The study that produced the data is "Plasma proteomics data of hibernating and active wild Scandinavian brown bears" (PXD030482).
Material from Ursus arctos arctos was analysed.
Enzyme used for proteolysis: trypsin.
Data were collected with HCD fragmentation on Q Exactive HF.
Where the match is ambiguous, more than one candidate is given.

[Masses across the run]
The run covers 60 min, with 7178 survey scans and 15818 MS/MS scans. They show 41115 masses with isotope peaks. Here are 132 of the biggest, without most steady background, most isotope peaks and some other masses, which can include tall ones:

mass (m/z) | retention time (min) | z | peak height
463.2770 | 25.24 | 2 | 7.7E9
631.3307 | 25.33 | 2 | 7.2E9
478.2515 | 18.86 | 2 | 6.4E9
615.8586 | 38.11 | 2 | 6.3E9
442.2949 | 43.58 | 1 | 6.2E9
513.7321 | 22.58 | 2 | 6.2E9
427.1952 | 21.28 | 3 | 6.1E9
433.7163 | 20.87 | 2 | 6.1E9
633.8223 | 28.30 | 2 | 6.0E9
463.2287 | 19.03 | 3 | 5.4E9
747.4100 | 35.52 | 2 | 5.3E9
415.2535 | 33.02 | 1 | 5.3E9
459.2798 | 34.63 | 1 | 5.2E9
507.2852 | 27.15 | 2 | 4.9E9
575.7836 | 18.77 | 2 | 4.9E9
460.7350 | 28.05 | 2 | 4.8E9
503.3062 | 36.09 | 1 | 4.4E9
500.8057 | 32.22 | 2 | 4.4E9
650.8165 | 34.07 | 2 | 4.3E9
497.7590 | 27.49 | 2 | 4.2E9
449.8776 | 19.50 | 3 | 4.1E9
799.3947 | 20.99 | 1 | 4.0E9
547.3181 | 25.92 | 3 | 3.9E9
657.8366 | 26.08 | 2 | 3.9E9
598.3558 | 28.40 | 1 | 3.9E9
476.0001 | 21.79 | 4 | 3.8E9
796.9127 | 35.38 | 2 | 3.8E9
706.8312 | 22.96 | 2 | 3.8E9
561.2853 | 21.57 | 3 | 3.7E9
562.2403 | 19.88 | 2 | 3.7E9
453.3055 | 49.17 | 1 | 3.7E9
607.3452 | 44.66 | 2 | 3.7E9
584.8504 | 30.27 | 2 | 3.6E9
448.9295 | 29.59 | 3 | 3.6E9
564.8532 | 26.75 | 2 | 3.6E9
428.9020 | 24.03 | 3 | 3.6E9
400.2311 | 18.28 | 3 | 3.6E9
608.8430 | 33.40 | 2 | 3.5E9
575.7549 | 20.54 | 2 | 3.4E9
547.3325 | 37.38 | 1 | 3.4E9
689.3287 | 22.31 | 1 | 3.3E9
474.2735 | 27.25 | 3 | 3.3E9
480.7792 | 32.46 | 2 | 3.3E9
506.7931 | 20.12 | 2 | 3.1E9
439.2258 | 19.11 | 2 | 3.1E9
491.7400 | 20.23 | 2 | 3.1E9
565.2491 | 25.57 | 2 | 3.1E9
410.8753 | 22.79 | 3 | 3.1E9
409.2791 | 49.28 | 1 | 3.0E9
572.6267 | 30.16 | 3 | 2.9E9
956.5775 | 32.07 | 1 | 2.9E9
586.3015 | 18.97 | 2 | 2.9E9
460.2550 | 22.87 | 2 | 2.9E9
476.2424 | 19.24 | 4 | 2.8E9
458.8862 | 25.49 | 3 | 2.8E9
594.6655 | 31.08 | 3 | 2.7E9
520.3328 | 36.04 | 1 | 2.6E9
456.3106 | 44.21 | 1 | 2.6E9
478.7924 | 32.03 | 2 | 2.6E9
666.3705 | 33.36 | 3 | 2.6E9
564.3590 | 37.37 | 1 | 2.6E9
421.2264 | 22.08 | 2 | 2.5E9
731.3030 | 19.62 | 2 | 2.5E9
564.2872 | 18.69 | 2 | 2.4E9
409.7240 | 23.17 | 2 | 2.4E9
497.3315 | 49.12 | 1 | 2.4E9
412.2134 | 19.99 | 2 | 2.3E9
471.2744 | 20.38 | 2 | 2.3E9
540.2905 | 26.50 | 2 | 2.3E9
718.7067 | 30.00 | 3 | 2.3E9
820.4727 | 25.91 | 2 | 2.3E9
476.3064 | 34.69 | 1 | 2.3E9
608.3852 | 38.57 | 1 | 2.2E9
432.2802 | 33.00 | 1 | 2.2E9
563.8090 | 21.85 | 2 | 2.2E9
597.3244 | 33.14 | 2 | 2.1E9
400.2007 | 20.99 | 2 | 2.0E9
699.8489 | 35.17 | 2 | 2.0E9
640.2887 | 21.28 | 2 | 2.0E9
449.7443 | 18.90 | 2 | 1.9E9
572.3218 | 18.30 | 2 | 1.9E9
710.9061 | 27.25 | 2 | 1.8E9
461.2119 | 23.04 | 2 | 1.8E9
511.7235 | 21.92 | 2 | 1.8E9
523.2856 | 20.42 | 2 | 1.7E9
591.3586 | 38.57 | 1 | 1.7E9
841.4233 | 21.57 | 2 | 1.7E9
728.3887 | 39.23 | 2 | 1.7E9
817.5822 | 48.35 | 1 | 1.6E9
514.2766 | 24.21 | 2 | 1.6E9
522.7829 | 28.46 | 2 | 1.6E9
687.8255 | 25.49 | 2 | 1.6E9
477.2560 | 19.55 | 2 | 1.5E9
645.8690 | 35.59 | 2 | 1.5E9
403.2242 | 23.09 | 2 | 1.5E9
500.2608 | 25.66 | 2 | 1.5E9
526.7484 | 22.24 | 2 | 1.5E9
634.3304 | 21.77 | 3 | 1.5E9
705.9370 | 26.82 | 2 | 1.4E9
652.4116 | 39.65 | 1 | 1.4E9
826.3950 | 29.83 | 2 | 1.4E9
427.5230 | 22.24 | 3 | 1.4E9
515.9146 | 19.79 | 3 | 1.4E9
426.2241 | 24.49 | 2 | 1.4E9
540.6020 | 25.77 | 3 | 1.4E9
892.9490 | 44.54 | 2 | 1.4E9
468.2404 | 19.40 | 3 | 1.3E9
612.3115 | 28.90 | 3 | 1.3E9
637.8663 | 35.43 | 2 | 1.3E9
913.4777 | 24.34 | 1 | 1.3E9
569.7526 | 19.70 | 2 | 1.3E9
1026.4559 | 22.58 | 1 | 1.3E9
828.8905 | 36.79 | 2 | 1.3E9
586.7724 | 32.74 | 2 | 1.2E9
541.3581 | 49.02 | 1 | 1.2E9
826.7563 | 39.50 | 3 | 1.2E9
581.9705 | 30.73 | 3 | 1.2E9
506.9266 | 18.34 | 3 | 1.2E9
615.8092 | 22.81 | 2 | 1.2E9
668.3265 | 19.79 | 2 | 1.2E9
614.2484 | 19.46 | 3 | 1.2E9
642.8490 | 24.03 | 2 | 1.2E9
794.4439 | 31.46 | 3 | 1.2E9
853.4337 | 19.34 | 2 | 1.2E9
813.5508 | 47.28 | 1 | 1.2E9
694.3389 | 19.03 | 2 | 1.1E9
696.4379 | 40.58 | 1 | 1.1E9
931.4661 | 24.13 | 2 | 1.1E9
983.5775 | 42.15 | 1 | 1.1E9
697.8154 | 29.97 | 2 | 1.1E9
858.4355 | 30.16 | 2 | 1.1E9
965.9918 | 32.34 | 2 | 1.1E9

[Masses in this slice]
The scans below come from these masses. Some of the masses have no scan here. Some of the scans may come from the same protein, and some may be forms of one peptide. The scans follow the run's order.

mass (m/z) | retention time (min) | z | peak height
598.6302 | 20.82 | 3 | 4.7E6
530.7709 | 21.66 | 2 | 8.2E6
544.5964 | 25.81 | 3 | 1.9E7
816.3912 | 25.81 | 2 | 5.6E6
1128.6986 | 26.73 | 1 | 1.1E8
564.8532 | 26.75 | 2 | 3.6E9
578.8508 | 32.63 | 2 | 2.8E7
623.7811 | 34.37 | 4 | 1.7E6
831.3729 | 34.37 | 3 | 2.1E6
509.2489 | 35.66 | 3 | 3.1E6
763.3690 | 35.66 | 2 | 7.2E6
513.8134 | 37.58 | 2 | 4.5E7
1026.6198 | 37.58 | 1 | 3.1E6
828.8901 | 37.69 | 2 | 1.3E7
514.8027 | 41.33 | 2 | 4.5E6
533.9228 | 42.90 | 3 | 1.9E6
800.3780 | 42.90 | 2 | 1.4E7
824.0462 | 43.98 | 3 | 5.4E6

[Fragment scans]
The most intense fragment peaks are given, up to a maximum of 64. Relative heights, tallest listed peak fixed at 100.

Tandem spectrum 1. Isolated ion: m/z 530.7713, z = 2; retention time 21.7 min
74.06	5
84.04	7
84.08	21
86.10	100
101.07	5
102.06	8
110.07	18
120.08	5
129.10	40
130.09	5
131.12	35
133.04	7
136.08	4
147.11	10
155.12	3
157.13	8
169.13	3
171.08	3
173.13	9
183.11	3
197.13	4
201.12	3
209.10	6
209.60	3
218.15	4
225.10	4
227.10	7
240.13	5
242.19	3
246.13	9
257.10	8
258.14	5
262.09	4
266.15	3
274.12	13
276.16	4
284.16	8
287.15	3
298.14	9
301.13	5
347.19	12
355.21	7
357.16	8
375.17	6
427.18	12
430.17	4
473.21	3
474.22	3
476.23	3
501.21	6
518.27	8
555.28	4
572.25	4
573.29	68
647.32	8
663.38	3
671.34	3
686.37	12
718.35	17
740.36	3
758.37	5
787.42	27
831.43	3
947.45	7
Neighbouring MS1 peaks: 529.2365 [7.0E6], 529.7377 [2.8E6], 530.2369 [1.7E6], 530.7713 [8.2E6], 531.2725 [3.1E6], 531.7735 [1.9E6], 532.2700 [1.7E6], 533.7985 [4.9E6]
Assigned peaks: y1 +K (147.11) | y2 +E (276.16) | y3 +A (347.19) | y4 +E (476.23) | y5 +P (573.29) | y5++ (287.15) | y6 +L (686.37) | y7 +T (787.42) | y8 +C[Carbamidomethyl] (947.45) | y8++ (474.22) | b2 +LC[Carbamidomethyl] (274.12) | b3 +T (375.17) | y1-H2O (129.10) | y1-NH3 (130.09) | y2-H2O (258.14) | y5-H2O (555.28) | b3-H2O (357.16) | a2 (246.13) | int(PE) (227.10) | int(C[Carbamidomethyl]T) (262.09) | int(PEA) (298.14) | int(PEAE) (427.18) | Imm-T (74.06) | Imm-E-H2O (84.04) | Imm-K-NH3 (84.08) | Imm-L/I (86.10) | Imm-E (102.06) | Imm-C(cam) (133.04)
ID: LC[Carbamidomethyl]TLPEAEK, probability 0.99
Protein: Albumin (ALB, A0A384C9B0, Ursus maritimus)

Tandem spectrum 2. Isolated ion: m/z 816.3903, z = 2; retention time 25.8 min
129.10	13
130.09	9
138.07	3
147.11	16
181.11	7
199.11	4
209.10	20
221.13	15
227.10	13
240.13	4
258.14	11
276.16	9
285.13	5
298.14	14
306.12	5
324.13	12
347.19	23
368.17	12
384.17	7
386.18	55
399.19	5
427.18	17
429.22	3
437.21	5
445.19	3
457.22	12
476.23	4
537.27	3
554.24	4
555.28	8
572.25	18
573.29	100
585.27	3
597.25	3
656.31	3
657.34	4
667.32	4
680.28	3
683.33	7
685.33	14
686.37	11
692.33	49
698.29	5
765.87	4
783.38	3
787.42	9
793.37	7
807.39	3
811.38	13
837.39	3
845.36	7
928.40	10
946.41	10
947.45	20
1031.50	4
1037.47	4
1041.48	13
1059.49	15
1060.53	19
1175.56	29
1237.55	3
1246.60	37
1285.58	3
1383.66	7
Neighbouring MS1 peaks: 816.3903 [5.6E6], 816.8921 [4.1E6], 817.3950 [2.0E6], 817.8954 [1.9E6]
Against scan 1, the neutral mass is about 571.24 Da heavier. Shared peaks include scan 1's y1, y2, y3, y4, y5, y6, y7 and y8. Shifted by that mass: scan 1's b2 to 845.36 (b7 here), b3 to 946.41 (b8 here).
Assigned peaks: y1 +K (147.11) | y2 +E (276.16) | y3 +A (347.19) | y4 +E (476.23) | y5 +P (573.29) | y6 +L (686.37) | y7 +T (787.42) | y8 +C[Carbamidomethyl] (947.45) | y9 +L (1060.53) | y10 +D (1175.56) | y11 +A (1246.60) | y12 +H (1383.66) | y12++ (692.33) | y13++ +F (765.87) | b3 +TFH (386.18) | b4 +A (457.22) | b5 +D (572.25) | b6 +L (685.33) | b7 +C[Carbamidomethyl] (845.36) | b8 +T (946.41) | b9 +L (1059.49) | b11 +PE (1285.58) | y1-H2O (129.10) | y1-NH3 (130.09) | y2-H2O (258.14) | y5-H2O (555.28) | y12-H2O++ (683.33) | b3-H2O (368.17) | b5-H2O (554.24) | b6-H2O (667.32) | b8-H2O (928.40) | b9-H2O (1041.48) | a2 (221.13) | a4 (429.22) | a6 (657.34) | a9 (1031.50) | prec-H2O++ (807.39) | int(HA-CO) (181.11) | int(PE-CO) (199.11) | int(HA) (209.10) | int(PE) (227.10) | int(FH) (285.13) | int(PEA) (298.14) | int(HAD) (324.13) | int(PEAE) (427.18) | int(HADL) (437.21)
ID: TFHADLC[Carbamidomethyl]TLPEAEK, probability 0.99
Protein: Albumin (ALB, A0A384C9B0, Ursus maritimus)

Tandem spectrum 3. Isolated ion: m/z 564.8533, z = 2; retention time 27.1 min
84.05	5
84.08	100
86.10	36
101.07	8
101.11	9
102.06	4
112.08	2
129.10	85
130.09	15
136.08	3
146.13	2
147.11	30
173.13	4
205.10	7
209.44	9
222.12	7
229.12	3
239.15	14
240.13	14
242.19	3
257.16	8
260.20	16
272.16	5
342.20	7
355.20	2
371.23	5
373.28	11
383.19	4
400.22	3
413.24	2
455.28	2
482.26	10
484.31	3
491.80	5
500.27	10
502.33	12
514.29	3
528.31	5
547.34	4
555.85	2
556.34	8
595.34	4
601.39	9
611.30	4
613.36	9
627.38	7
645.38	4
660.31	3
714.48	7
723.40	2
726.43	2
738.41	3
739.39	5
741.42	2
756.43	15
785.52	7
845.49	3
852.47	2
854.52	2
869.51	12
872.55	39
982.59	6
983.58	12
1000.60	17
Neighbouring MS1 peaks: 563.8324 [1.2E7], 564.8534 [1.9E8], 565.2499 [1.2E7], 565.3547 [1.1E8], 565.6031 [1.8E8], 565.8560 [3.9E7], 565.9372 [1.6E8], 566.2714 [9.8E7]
Assigned peaks: y1 +K (147.11) | y2 +L (260.20) | y3 +L (373.28) | y4 +E (502.33) | y5 +V (601.39) | y6 +L (714.48) | y7 +A (785.52) | y8 +S (872.55) | y9 +Q (1000.60) | b2 +KQ (257.16) | b5 +SAL (528.31) | b6 +V (627.38) | b7 +E (756.43) | b8 +L (869.51) | b9 +L (982.59) | b9++ (491.80) | y1-H2O (129.10) | y1-NH3 (130.09) | y2-H2O (242.19) | y4-H2O (484.31) | y9-NH3 (983.58) | b2-H2O (239.15) | b2-NH3 (240.13) | b7-H2O (738.41) | b7-NH3 (739.39) | b8-NH3 (852.47) | a1 (101.11) | prec-H2O++ (555.85) | prec-NH3++ (556.34) | int(VE) (229.12) | int(SAL) (272.16) | int(LVE) (342.20) | int(SALV) (371.23) | int(QSAL) (400.22) | int(ALVE) (413.24) | int(LVEL) (455.28) | Imm-E-H2O (84.05) | Imm-K-NH3 (84.08) | Imm-L/I (86.10) | Imm-Q (101.07) | Imm-E (102.06)
ID: KQSALVELLK, probability 0.99
Protein: Albumin (ALB, A0A384C9B0, Ursus maritimus)

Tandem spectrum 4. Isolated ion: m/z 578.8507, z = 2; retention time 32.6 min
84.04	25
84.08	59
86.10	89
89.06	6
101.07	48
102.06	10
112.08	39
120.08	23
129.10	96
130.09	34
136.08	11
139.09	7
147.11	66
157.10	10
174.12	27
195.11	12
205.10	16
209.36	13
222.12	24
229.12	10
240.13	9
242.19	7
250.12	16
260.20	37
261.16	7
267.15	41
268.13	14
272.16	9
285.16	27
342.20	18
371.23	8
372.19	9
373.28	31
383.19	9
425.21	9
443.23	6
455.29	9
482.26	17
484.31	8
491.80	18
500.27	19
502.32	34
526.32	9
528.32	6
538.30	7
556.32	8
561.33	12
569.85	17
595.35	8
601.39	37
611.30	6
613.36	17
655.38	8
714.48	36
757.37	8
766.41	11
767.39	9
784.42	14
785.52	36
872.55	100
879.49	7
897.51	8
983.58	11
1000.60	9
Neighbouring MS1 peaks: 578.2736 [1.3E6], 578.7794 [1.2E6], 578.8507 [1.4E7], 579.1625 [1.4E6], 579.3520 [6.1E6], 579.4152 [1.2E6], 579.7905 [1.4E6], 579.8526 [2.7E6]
Against scan 3, the neutral mass is about 27.99 Da heavier. Recurring here: scan 3's y2, y3, y4, y5, y6, y7, y8 and y9. Shifted by that mass: that scan's b2 to 285.16, b6 to 655.38, b7 to 784.42, b8 to 897.51.
Assigned peaks: y1 +K (147.11) | y2 +L (260.20) | y3 +L (373.28) | y4 +E (502.32) | y5 +V (601.39) | y6 +L (714.48) | y7 +A (785.52) | y8 +S (872.55) | y9 +Q (1000.60) | b1 +[Formyl]-K (157.10) | b2 +Q (285.16) | b3 +S (372.19) | b4 +A (443.23) | b6 +LV (655.38) | b7 +E (784.42) | b8 +L (897.51) | y1-NH3 (130.09) | y2-H2O (242.19) | y4-H2O (484.31) | y9-NH3 (983.58) | y9-H2O++ (491.80) | b2-H2O (267.15) | b2-NH3 (268.13) | b4-H2O (425.21) | b5-H2O (538.30) | b7-H2O (766.41) | b7-NH3 (767.39) | b8-H2O (879.49) | a1 (129.10) | prec-H2O++ (569.85) | int(VE) (229.12) | int(SAL) (272.16) | int(LVE) (342.20) | int(SALV) (371.23) | int(LVEL) (455.29) | Imm-E-H2O (84.04) | Imm-K-NH3 (84.08) | Imm-L/I (86.10) | Imm-Q (101.07) | Imm-E (102.06)
ID: [Formyl]-KQSALVELLK, probability 0.90
Protein: Albumin (ALB, A0A384C9B0, Ursus maritimus)

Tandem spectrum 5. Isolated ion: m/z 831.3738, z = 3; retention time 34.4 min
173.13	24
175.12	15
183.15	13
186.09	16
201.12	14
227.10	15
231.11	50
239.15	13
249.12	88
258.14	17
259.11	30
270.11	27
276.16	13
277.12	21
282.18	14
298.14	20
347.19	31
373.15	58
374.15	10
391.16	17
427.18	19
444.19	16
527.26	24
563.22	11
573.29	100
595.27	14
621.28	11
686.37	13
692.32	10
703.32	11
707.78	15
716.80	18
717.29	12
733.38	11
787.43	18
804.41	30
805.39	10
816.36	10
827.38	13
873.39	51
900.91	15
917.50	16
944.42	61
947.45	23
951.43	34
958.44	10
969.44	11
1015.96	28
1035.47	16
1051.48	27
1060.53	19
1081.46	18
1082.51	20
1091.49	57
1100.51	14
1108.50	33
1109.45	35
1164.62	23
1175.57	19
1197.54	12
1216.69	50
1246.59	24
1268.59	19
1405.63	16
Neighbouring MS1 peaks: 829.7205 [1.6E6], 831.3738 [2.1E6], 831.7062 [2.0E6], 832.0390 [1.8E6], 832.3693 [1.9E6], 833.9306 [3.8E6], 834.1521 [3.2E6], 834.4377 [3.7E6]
Compared with scan 2, the neutral mass is about 860.33 Da heavier. Shared peaks include scan 2's y2, y3, y5, y6, y7, y8 and y9.
Assigned peaks: y2 +EK (276.16) | y3 +A (347.19) | y5 +PE (573.29) | y6 +L (686.37) | y7 +T (787.43) | y8 +C[Carbamidomethyl] (947.45) | y9 +L (1060.53) | y10 +D[Cation:Na] (1197.54) | y11 +A (1268.59) | y12 +H (1405.63) | y12++ (703.32) | y14++ +TF (827.38) | y15++ +F (900.91) | y16++ +T (951.43) | y17++ +E (1015.96) | y18++ +A (1051.48) | y19++ +N (1108.50) | b2 +EF (277.12) | b3 +N (391.16) | b12++ (716.80) | y2-H2O (258.14) | b2-H2O (259.11) | b3-H2O (373.15) | b4-H2O (444.19) | b12-H2O++ (707.78) | a2 (249.12) | int(PE) (227.10) | int(PEA) (298.14) | int(PEAE) (427.18)
ID: EFNAETFTFHADLC[Carbamidomethyl]TLPEAEK, carrying a sodium ion in place of a proton (+21.982 Da) at an undetermined site, probability 0.90
Protein: Albumin (ALB, A0A384C9B0, Ursus maritimus)

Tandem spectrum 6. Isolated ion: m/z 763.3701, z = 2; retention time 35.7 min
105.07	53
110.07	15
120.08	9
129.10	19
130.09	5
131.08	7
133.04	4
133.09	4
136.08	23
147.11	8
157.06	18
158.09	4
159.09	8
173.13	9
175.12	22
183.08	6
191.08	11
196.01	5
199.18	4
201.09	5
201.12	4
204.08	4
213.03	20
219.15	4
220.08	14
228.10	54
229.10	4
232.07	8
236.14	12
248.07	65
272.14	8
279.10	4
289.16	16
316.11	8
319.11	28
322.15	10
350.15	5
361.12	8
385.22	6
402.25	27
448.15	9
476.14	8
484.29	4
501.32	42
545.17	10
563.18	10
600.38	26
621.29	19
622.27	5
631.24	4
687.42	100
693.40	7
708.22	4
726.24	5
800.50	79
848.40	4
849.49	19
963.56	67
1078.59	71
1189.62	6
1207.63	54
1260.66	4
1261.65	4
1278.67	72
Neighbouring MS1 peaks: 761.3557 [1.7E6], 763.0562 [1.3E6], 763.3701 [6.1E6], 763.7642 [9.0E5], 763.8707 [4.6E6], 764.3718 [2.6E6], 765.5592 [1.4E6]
Assigned peaks: y1 +R (175.12) | y2 +N (289.16) | y3 +L (402.25) | y4 +V (501.32) | y5 +V (600.38) | y6 +S (687.42) | y7 +L (800.50) | y8 +Y (963.56) | y9 +D (1078.59) | y10 +E (1207.63) | y11 +A (1278.67) | b2 +SC[Carbamidomethyl] (248.07) | b3 +A (319.11) | b4 +E (448.15) | b5 +D (563.18) | b6 +Y (726.24) | y1-NH3 (158.09) | y2-NH3 (272.14) | y3-NH3 (385.22) | y4-NH3 (484.29) | y10-H2O (1189.62) | y11-H2O (1260.66) | y11-NH3 (1261.65) | b5-H2O (545.17) | b6-H2O (708.22) | a2 (220.08) | int(LS-CO) (173.13) | int(AE-H2O) (183.08) | int(AE) (201.09) | int(LS) (201.12) | int(C[Carbamidomethyl]A-CO) (204.08) | int(C[Carbamidomethyl]A) (232.07) | int(DY) (279.10) | int(AED) (316.11) | int(C[Carbamidomethyl]AE) (361.12) | int(C[Carbamidomethyl]AED) (476.14) | Imm-C(cam) (133.04) | Imm-Y (136.08)
ID: SC[Carbamidomethyl]AEDYLSVVLNR, probability 0.99
Protein: Albumin (ALB, A0A384C9B0, Ursus maritimus)

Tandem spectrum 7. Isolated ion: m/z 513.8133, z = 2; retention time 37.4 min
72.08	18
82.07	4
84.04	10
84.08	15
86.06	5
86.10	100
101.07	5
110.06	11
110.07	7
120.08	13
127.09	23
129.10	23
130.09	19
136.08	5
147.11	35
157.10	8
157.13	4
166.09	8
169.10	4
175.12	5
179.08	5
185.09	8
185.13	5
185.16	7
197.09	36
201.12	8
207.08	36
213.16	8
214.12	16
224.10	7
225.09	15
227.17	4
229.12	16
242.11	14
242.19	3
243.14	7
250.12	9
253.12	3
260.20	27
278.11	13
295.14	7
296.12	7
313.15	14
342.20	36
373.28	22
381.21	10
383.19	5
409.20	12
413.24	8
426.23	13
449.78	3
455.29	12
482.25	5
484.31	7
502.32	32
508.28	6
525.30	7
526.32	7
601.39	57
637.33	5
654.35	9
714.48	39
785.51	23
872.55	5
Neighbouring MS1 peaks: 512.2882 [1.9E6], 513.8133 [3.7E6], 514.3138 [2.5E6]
Against scan 3, this peptide measures about 102.08 Da lighter. Recurring here: scan 3's y1, y2, y3, y4, y5, y6, y7 and y8. Shifted by that mass: that scan's b5 to 426.23 (b4 here), b6 to 525.30 (b5 here), b7 to 654.35 (b6 here).
Assigned peaks: y1 +K (147.11) | y2 +L (260.20) | y3 +L (373.28) | y4 +E (502.32) | y5 +V (601.39) | y6 +L (714.48) | y7 +A (785.51) | y8 +S (872.55) | b2 +[Delta:H(2)C(2)]-QS (242.11) | b3 +A (313.15) | b4 +L (426.23) | b5 +V (525.30) | b6 +E (654.35) | y1-H2O (129.10) | y1-NH3 (130.09) | y2-H2O (242.19) | y4-H2O (484.31) | b2-H2O (224.10) | b2-NH3 (225.09) | b3-H2O (295.14) | b3-NH3 (296.12) | b5-NH3 (508.28) | a1 (127.09) | a2 (214.12) | int(AL-CO) (157.13) | int(AL) (185.13) | int(LV-CO) (185.16) | int(VE-CO) (201.12) | int(LV) (213.16) | int(LL) (227.17) | int(VE) (229.12) | int(EL) (243.14) | int(LVE) (342.20) | int(ALVE) (413.24) | int(LVEL) (455.29) | Imm-V (72.08) | Imm-E-H2O (84.04) | Imm-K-NH3 (84.08) | Imm-L/I (86.10) | Imm-Q (101.07)
ID: [Delta:H(2)C(2)]-QSALVELLK, probability 0.90
Protein: Albumin (ALB, A0A384C9B0, Ursus maritimus)

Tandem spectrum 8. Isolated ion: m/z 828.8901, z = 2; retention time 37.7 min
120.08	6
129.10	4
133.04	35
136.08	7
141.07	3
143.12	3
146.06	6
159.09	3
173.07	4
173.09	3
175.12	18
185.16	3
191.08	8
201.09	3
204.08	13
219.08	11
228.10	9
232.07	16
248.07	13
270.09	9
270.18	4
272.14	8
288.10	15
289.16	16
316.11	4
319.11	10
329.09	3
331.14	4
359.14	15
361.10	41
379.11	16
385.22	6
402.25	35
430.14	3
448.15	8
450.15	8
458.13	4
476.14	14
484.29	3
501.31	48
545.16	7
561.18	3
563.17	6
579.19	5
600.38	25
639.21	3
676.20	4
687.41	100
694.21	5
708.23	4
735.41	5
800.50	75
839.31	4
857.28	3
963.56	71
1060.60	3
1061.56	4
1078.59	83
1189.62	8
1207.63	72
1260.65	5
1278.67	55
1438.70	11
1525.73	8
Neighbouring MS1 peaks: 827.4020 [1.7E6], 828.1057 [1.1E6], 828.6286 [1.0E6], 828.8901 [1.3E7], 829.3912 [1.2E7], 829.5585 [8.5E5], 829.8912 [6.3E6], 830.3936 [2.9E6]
Relative to scan 6, the neutral mass is about 131.04 Da heavier. Shared peaks include that scan's y4, y5, y6, y7, y8, y9, y10 and y11. Shifted by that mass: that scan's b2 to 379.11 (b3 here), b3 to 450.15 (b4 here), b4 to 579.19 (b5 here), b5 to 694.21 (b6 here), b6 to 857.28 (b7 here).
Assigned peaks: y1 +R (175.12) | y2 +N (289.16) | y3 +L (402.25) | y4 +V (501.31) | y5 +V (600.38) | y6 +S (687.41) | y7 +L (800.50) | y8 +Y (963.56) | y9 +D (1078.59) | y10 +E (1207.63) | y11 +A (1278.67) | y12 +C[Carbamidomethyl] (1438.70) | y13 +S (1525.73) | b2 +MS (219.08) | b3 +C[Carbamidomethyl] (379.11) | b4 +A (450.15) | b5 +E (579.19) | b6 +D (694.21) | b7 +Y (857.28) | y2-NH3 (272.14) | y3-NH3 (385.22) | y4-NH3 (484.29) | y9-NH3 (1061.56) | y10-H2O (1189.62) | y11-H2O (1260.65) | b3-H2O (361.10) | b5-H2O (561.18) | b6-H2O (676.20) | a2 (191.08) | int(AE-CO) (173.09) | int(AE) (201.09) | int(C[Carbamidomethyl]A-CO) (204.08) | int(C[Carbamidomethyl]A) (232.07) | int(SC[Carbamidomethyl]) (248.07) | int(AED) (316.11) | int(SC[Carbamidomethyl]A) (319.11) | int(SC[Carbamidomethyl]AE) (448.15) | int(C[Carbamidomethyl]AED) (476.14) | Imm-C(cam) (133.04) | Imm-Y (136.08)
ID: MSC[Carbamidomethyl]AEDYLSVVLNR, probability 0.99
Protein: Albumin (ALB, A0A384C9B0, Ursus maritimus)

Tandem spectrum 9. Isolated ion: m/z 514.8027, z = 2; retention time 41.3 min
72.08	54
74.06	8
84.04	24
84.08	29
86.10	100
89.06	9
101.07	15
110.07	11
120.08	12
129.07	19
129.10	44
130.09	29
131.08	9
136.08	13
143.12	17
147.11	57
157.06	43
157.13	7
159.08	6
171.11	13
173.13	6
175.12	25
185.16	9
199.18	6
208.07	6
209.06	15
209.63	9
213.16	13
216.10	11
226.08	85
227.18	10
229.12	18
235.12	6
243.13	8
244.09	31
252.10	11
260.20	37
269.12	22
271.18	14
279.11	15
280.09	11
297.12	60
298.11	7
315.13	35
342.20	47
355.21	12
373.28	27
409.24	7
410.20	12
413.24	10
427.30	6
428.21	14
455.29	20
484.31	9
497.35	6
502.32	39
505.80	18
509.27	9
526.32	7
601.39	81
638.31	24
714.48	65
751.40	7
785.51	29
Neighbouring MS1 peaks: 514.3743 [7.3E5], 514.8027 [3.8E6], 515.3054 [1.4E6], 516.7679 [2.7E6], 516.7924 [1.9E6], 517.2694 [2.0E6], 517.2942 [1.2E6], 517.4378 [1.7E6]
Compared with scan 4, the neutral mass is about 128.10 Da lighter. Recurring here: scan 4's y1, y2, y3, y4, y5, y6 and y7. Shifted by that mass: scan 4's b2 to 157.06 (b1 here), b3 to 244.09 (b2 here), b4 to 315.13 (b3 here).
Assigned peaks: y1 +K (147.11) | y2 +L (260.20) | y3 +L (373.28) | y4 +E (502.32) | y5 +V (601.39) | y6 +L (714.48) | y7 +A (785.51) | b1 +[Formyl]-Q (157.06) | b2 +S (244.09) | b3 +A (315.13) | b4 +L (428.21) | y1-H2O (129.10) | y1-NH3 (130.09) | y4-H2O (484.31) | b2-H2O (226.08) | b3-H2O (297.12) | b3-NH3 (298.11) | b4-H2O (410.20) | b5-H2O (509.27) | b6-H2O (638.31) | b7-H2O (751.40) | a1 (129.07) | a2 (216.10) | prec-H2O++ (505.80) | int(SA-CO) (131.08) | int(SA) (159.08) | int(LV-CO) (185.16) | int(LL-CO) (199.18) | int(LV) (213.16) | int(LL) (227.18) | int(VE) (229.12) | int(EL) (243.13) | int(LVE) (342.20) | int(ALVE) (413.24) | int(LVEL) (455.29) | Imm-V (72.08) | Imm-E-H2O (84.04) | Imm-K-NH3 (84.08) | Imm-L/I (86.10) | Imm-Q (101.07)
ID: [Formyl]-QSALVELLK, probability 0.55 / QS[Formyl]ALVELLK, probability 0.35
The doubt is over which residue is modified.
Protein: Albumin (ALB, A0A384C9B0, Ursus maritimus)

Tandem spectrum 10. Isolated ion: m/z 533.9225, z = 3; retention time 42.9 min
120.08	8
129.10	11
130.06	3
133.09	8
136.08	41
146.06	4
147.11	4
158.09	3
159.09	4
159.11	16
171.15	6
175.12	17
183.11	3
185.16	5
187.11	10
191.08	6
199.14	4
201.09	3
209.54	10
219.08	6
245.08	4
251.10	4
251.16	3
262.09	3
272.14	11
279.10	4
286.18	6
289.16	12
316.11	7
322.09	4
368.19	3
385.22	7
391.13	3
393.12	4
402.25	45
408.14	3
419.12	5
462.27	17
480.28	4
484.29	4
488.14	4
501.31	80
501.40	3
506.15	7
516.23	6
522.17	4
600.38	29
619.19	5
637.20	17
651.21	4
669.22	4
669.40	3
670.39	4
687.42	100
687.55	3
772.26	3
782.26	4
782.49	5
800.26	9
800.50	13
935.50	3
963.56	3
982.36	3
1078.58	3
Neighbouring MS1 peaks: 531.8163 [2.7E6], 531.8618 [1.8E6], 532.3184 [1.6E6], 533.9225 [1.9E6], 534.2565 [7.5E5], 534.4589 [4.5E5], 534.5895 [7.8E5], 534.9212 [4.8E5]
Against scan 8, the neutral mass is about 57.02 Da lighter. Recurring here: that scan's y2, y3, y4, y5, y6, y7, y8 and y9. Shifted by that mass: scan 8's b3 to 322.09, b4 to 393.12, b5 to 522.17, b6 to 637.20, b7 to 800.26.
Assigned peaks: y1 +R (175.12) | y2 +N (289.16) | y3 +L (402.25) | y4 +V (501.31) | y4++ (251.16) | y5 +V (600.38) | y6 +S (687.42) | y7 +L (800.50) | y8 +Y (963.56) | y9 +D (1078.58) | b2 +MS (219.08) | b3 +C (322.09) | b4 +A (393.12) | b5 +E (522.17) | b6 +D (637.20) | b7 +Y (800.26) | y1-NH3 (158.09) | y2-NH3 (272.14) | y3-NH3 (385.22) | y4-NH3 (484.29) | y6-H2O (669.40) | y6-NH3 (670.39) | y7-H2O (782.49) | b6-H2O (619.19) | b7-H2O (782.26) | b9-H2O (982.36) | a2 (191.08) | a7 (772.26) | int(SV-CO) (159.11) | int(VV-CO) (171.15) | int(SV) (187.11) | int(VV) (199.14) | int(AE) (201.09) | int(ED) (245.08) | int(DY-CO) (251.10) | int(SCA) (262.09) | int(DY) (279.10) | int(SVV) (286.18) | int(AED) (316.11) | int(SCAE) (391.13) | int(EDY) (408.14) | int(CAED) (419.12) | Imm-Y (136.08)
ID: MSCAEDYLSVVLNR, probability 0.99
Protein: Albumin (ALB, A0A384C9B0, Ursus maritimus)

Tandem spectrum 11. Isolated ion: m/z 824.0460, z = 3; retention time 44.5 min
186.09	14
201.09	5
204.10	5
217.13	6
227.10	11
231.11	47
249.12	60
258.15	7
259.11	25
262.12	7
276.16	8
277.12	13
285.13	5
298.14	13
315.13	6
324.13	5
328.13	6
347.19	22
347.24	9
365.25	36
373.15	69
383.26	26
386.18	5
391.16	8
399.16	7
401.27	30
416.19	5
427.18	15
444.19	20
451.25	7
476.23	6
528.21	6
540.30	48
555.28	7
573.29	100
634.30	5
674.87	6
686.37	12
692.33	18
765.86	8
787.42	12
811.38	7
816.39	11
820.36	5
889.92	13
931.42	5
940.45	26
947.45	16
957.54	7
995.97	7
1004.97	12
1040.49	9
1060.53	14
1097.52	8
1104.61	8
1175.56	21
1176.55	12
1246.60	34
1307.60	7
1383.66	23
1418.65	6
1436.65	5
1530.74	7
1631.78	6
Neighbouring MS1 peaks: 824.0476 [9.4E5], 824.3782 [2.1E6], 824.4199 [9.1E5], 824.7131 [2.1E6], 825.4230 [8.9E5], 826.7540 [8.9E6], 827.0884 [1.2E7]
Against scan 5, the neutral mass is about 21.98 Da lighter. Shared peaks include scan 5's b3, y2, y3, y5, y6, y7, y8 and y9. Moved by the same mass, divided by the ion's charge: scan 5's y10 to 1175.56, y11 to 1246.60, y12 to 1383.66, y12++ to 692.33, y14++ to 816.39.
Assigned peaks: y2 +EK (276.16) | y3 +A (347.19) | y4 +E (476.23) | y5 +P (573.29) | y6 +L (686.37) | y7 +T (787.42) | y8 +C[Carbamidomethyl] (947.45) | y9 +L (1060.53) | y10 +D (1175.56) | y11 +A (1246.60) | y12 +H (1383.66) | y12++ (692.33) | y13 +F (1530.74) | y13++ (765.86) | y14 +T (1631.78) | y14++ (816.39) | y15++ +F (889.92) | y16++ +T (940.45) | y17++ +E (1004.97) | y18++ +A (1040.49) | y19++ +N (1097.52) | b2 +EF (277.12) | b3 +N (391.16) | y2-H2O (258.15) | y5-H2O (555.28) | y17-H2O++ (995.97) | b2-H2O (259.11) | b3-H2O (373.15) | b4-H2O (444.19) | a2 (249.12) | int(NA) (186.09) | int(AE) (201.09) | int(PE) (227.10) | int(FN) (262.12) | int(FH) (285.13) | int(PEA) (298.14) | int(NAE) (315.13) | int(HAD) (324.13) | int(TFH) (386.18) | int(PEAE) (427.18)
ID: EFNAETFTFHADLC[Carbamidomethyl]TLPEAEK, probability 0.99
Protein: Albumin (ALB, A0A384C9B0, Ursus maritimus)

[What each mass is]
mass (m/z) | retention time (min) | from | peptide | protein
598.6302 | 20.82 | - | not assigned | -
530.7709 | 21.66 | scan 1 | LC[Carbamidomethyl]TLPEAEK | ALB
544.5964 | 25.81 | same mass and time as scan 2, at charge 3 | TFHADLC[Carbamidomethyl]TLPEAEK | ALB
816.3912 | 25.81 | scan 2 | TFHADLC[Carbamidomethyl]TLPEAEK | ALB
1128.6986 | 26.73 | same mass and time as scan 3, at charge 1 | KQSALVELLK | ALB
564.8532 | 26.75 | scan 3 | KQSALVELLK | ALB
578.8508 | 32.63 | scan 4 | [Formyl]-KQSALVELLK | ALB
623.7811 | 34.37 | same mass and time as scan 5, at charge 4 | EFNAETFTFHADLC[Carbamidomethyl]TLPEAEK with a sodium ion in place of a proton (+21.982 Da) (unlocalised) | ALB
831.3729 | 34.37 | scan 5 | EFNAETFTFHADLC[Carbamidomethyl]TLPEAEK with a sodium ion in place of a proton (+21.982 Da); the site is not settled | ALB
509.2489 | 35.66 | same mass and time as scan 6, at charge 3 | SC[Carbamidomethyl]AEDYLSVVLNR | ALB
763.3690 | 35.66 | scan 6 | SC[Carbamidomethyl]AEDYLSVVLNR | ALB
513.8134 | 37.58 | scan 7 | [Delta:H(2)C(2)]-QSALVELLK | ALB
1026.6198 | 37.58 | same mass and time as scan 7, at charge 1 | [Delta:H(2)C(2)]-QSALVELLK | ALB
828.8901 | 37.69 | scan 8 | MSC[Carbamidomethyl]AEDYLSVVLNR | ALB
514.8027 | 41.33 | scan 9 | [Formyl]-QSALVELLK (site uncertain) | ALB
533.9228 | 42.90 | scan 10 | MSCAEDYLSVVLNR | ALB
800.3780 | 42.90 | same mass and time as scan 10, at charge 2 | MSCAEDYLSVVLNR | ALB
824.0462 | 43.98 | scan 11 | EFNAETFTFHADLC[Carbamidomethyl]TLPEAEK | ALB

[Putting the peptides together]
- Scans 1, 2, 3, 4, 5, 6, 7, 8, 9, 10 and 11: 7 peptides of Albumin (ALB, A0A384C9B0, Ursus maritimus). These scans cover residues 470-483, 525-545 and 549-558 of its 608 residues.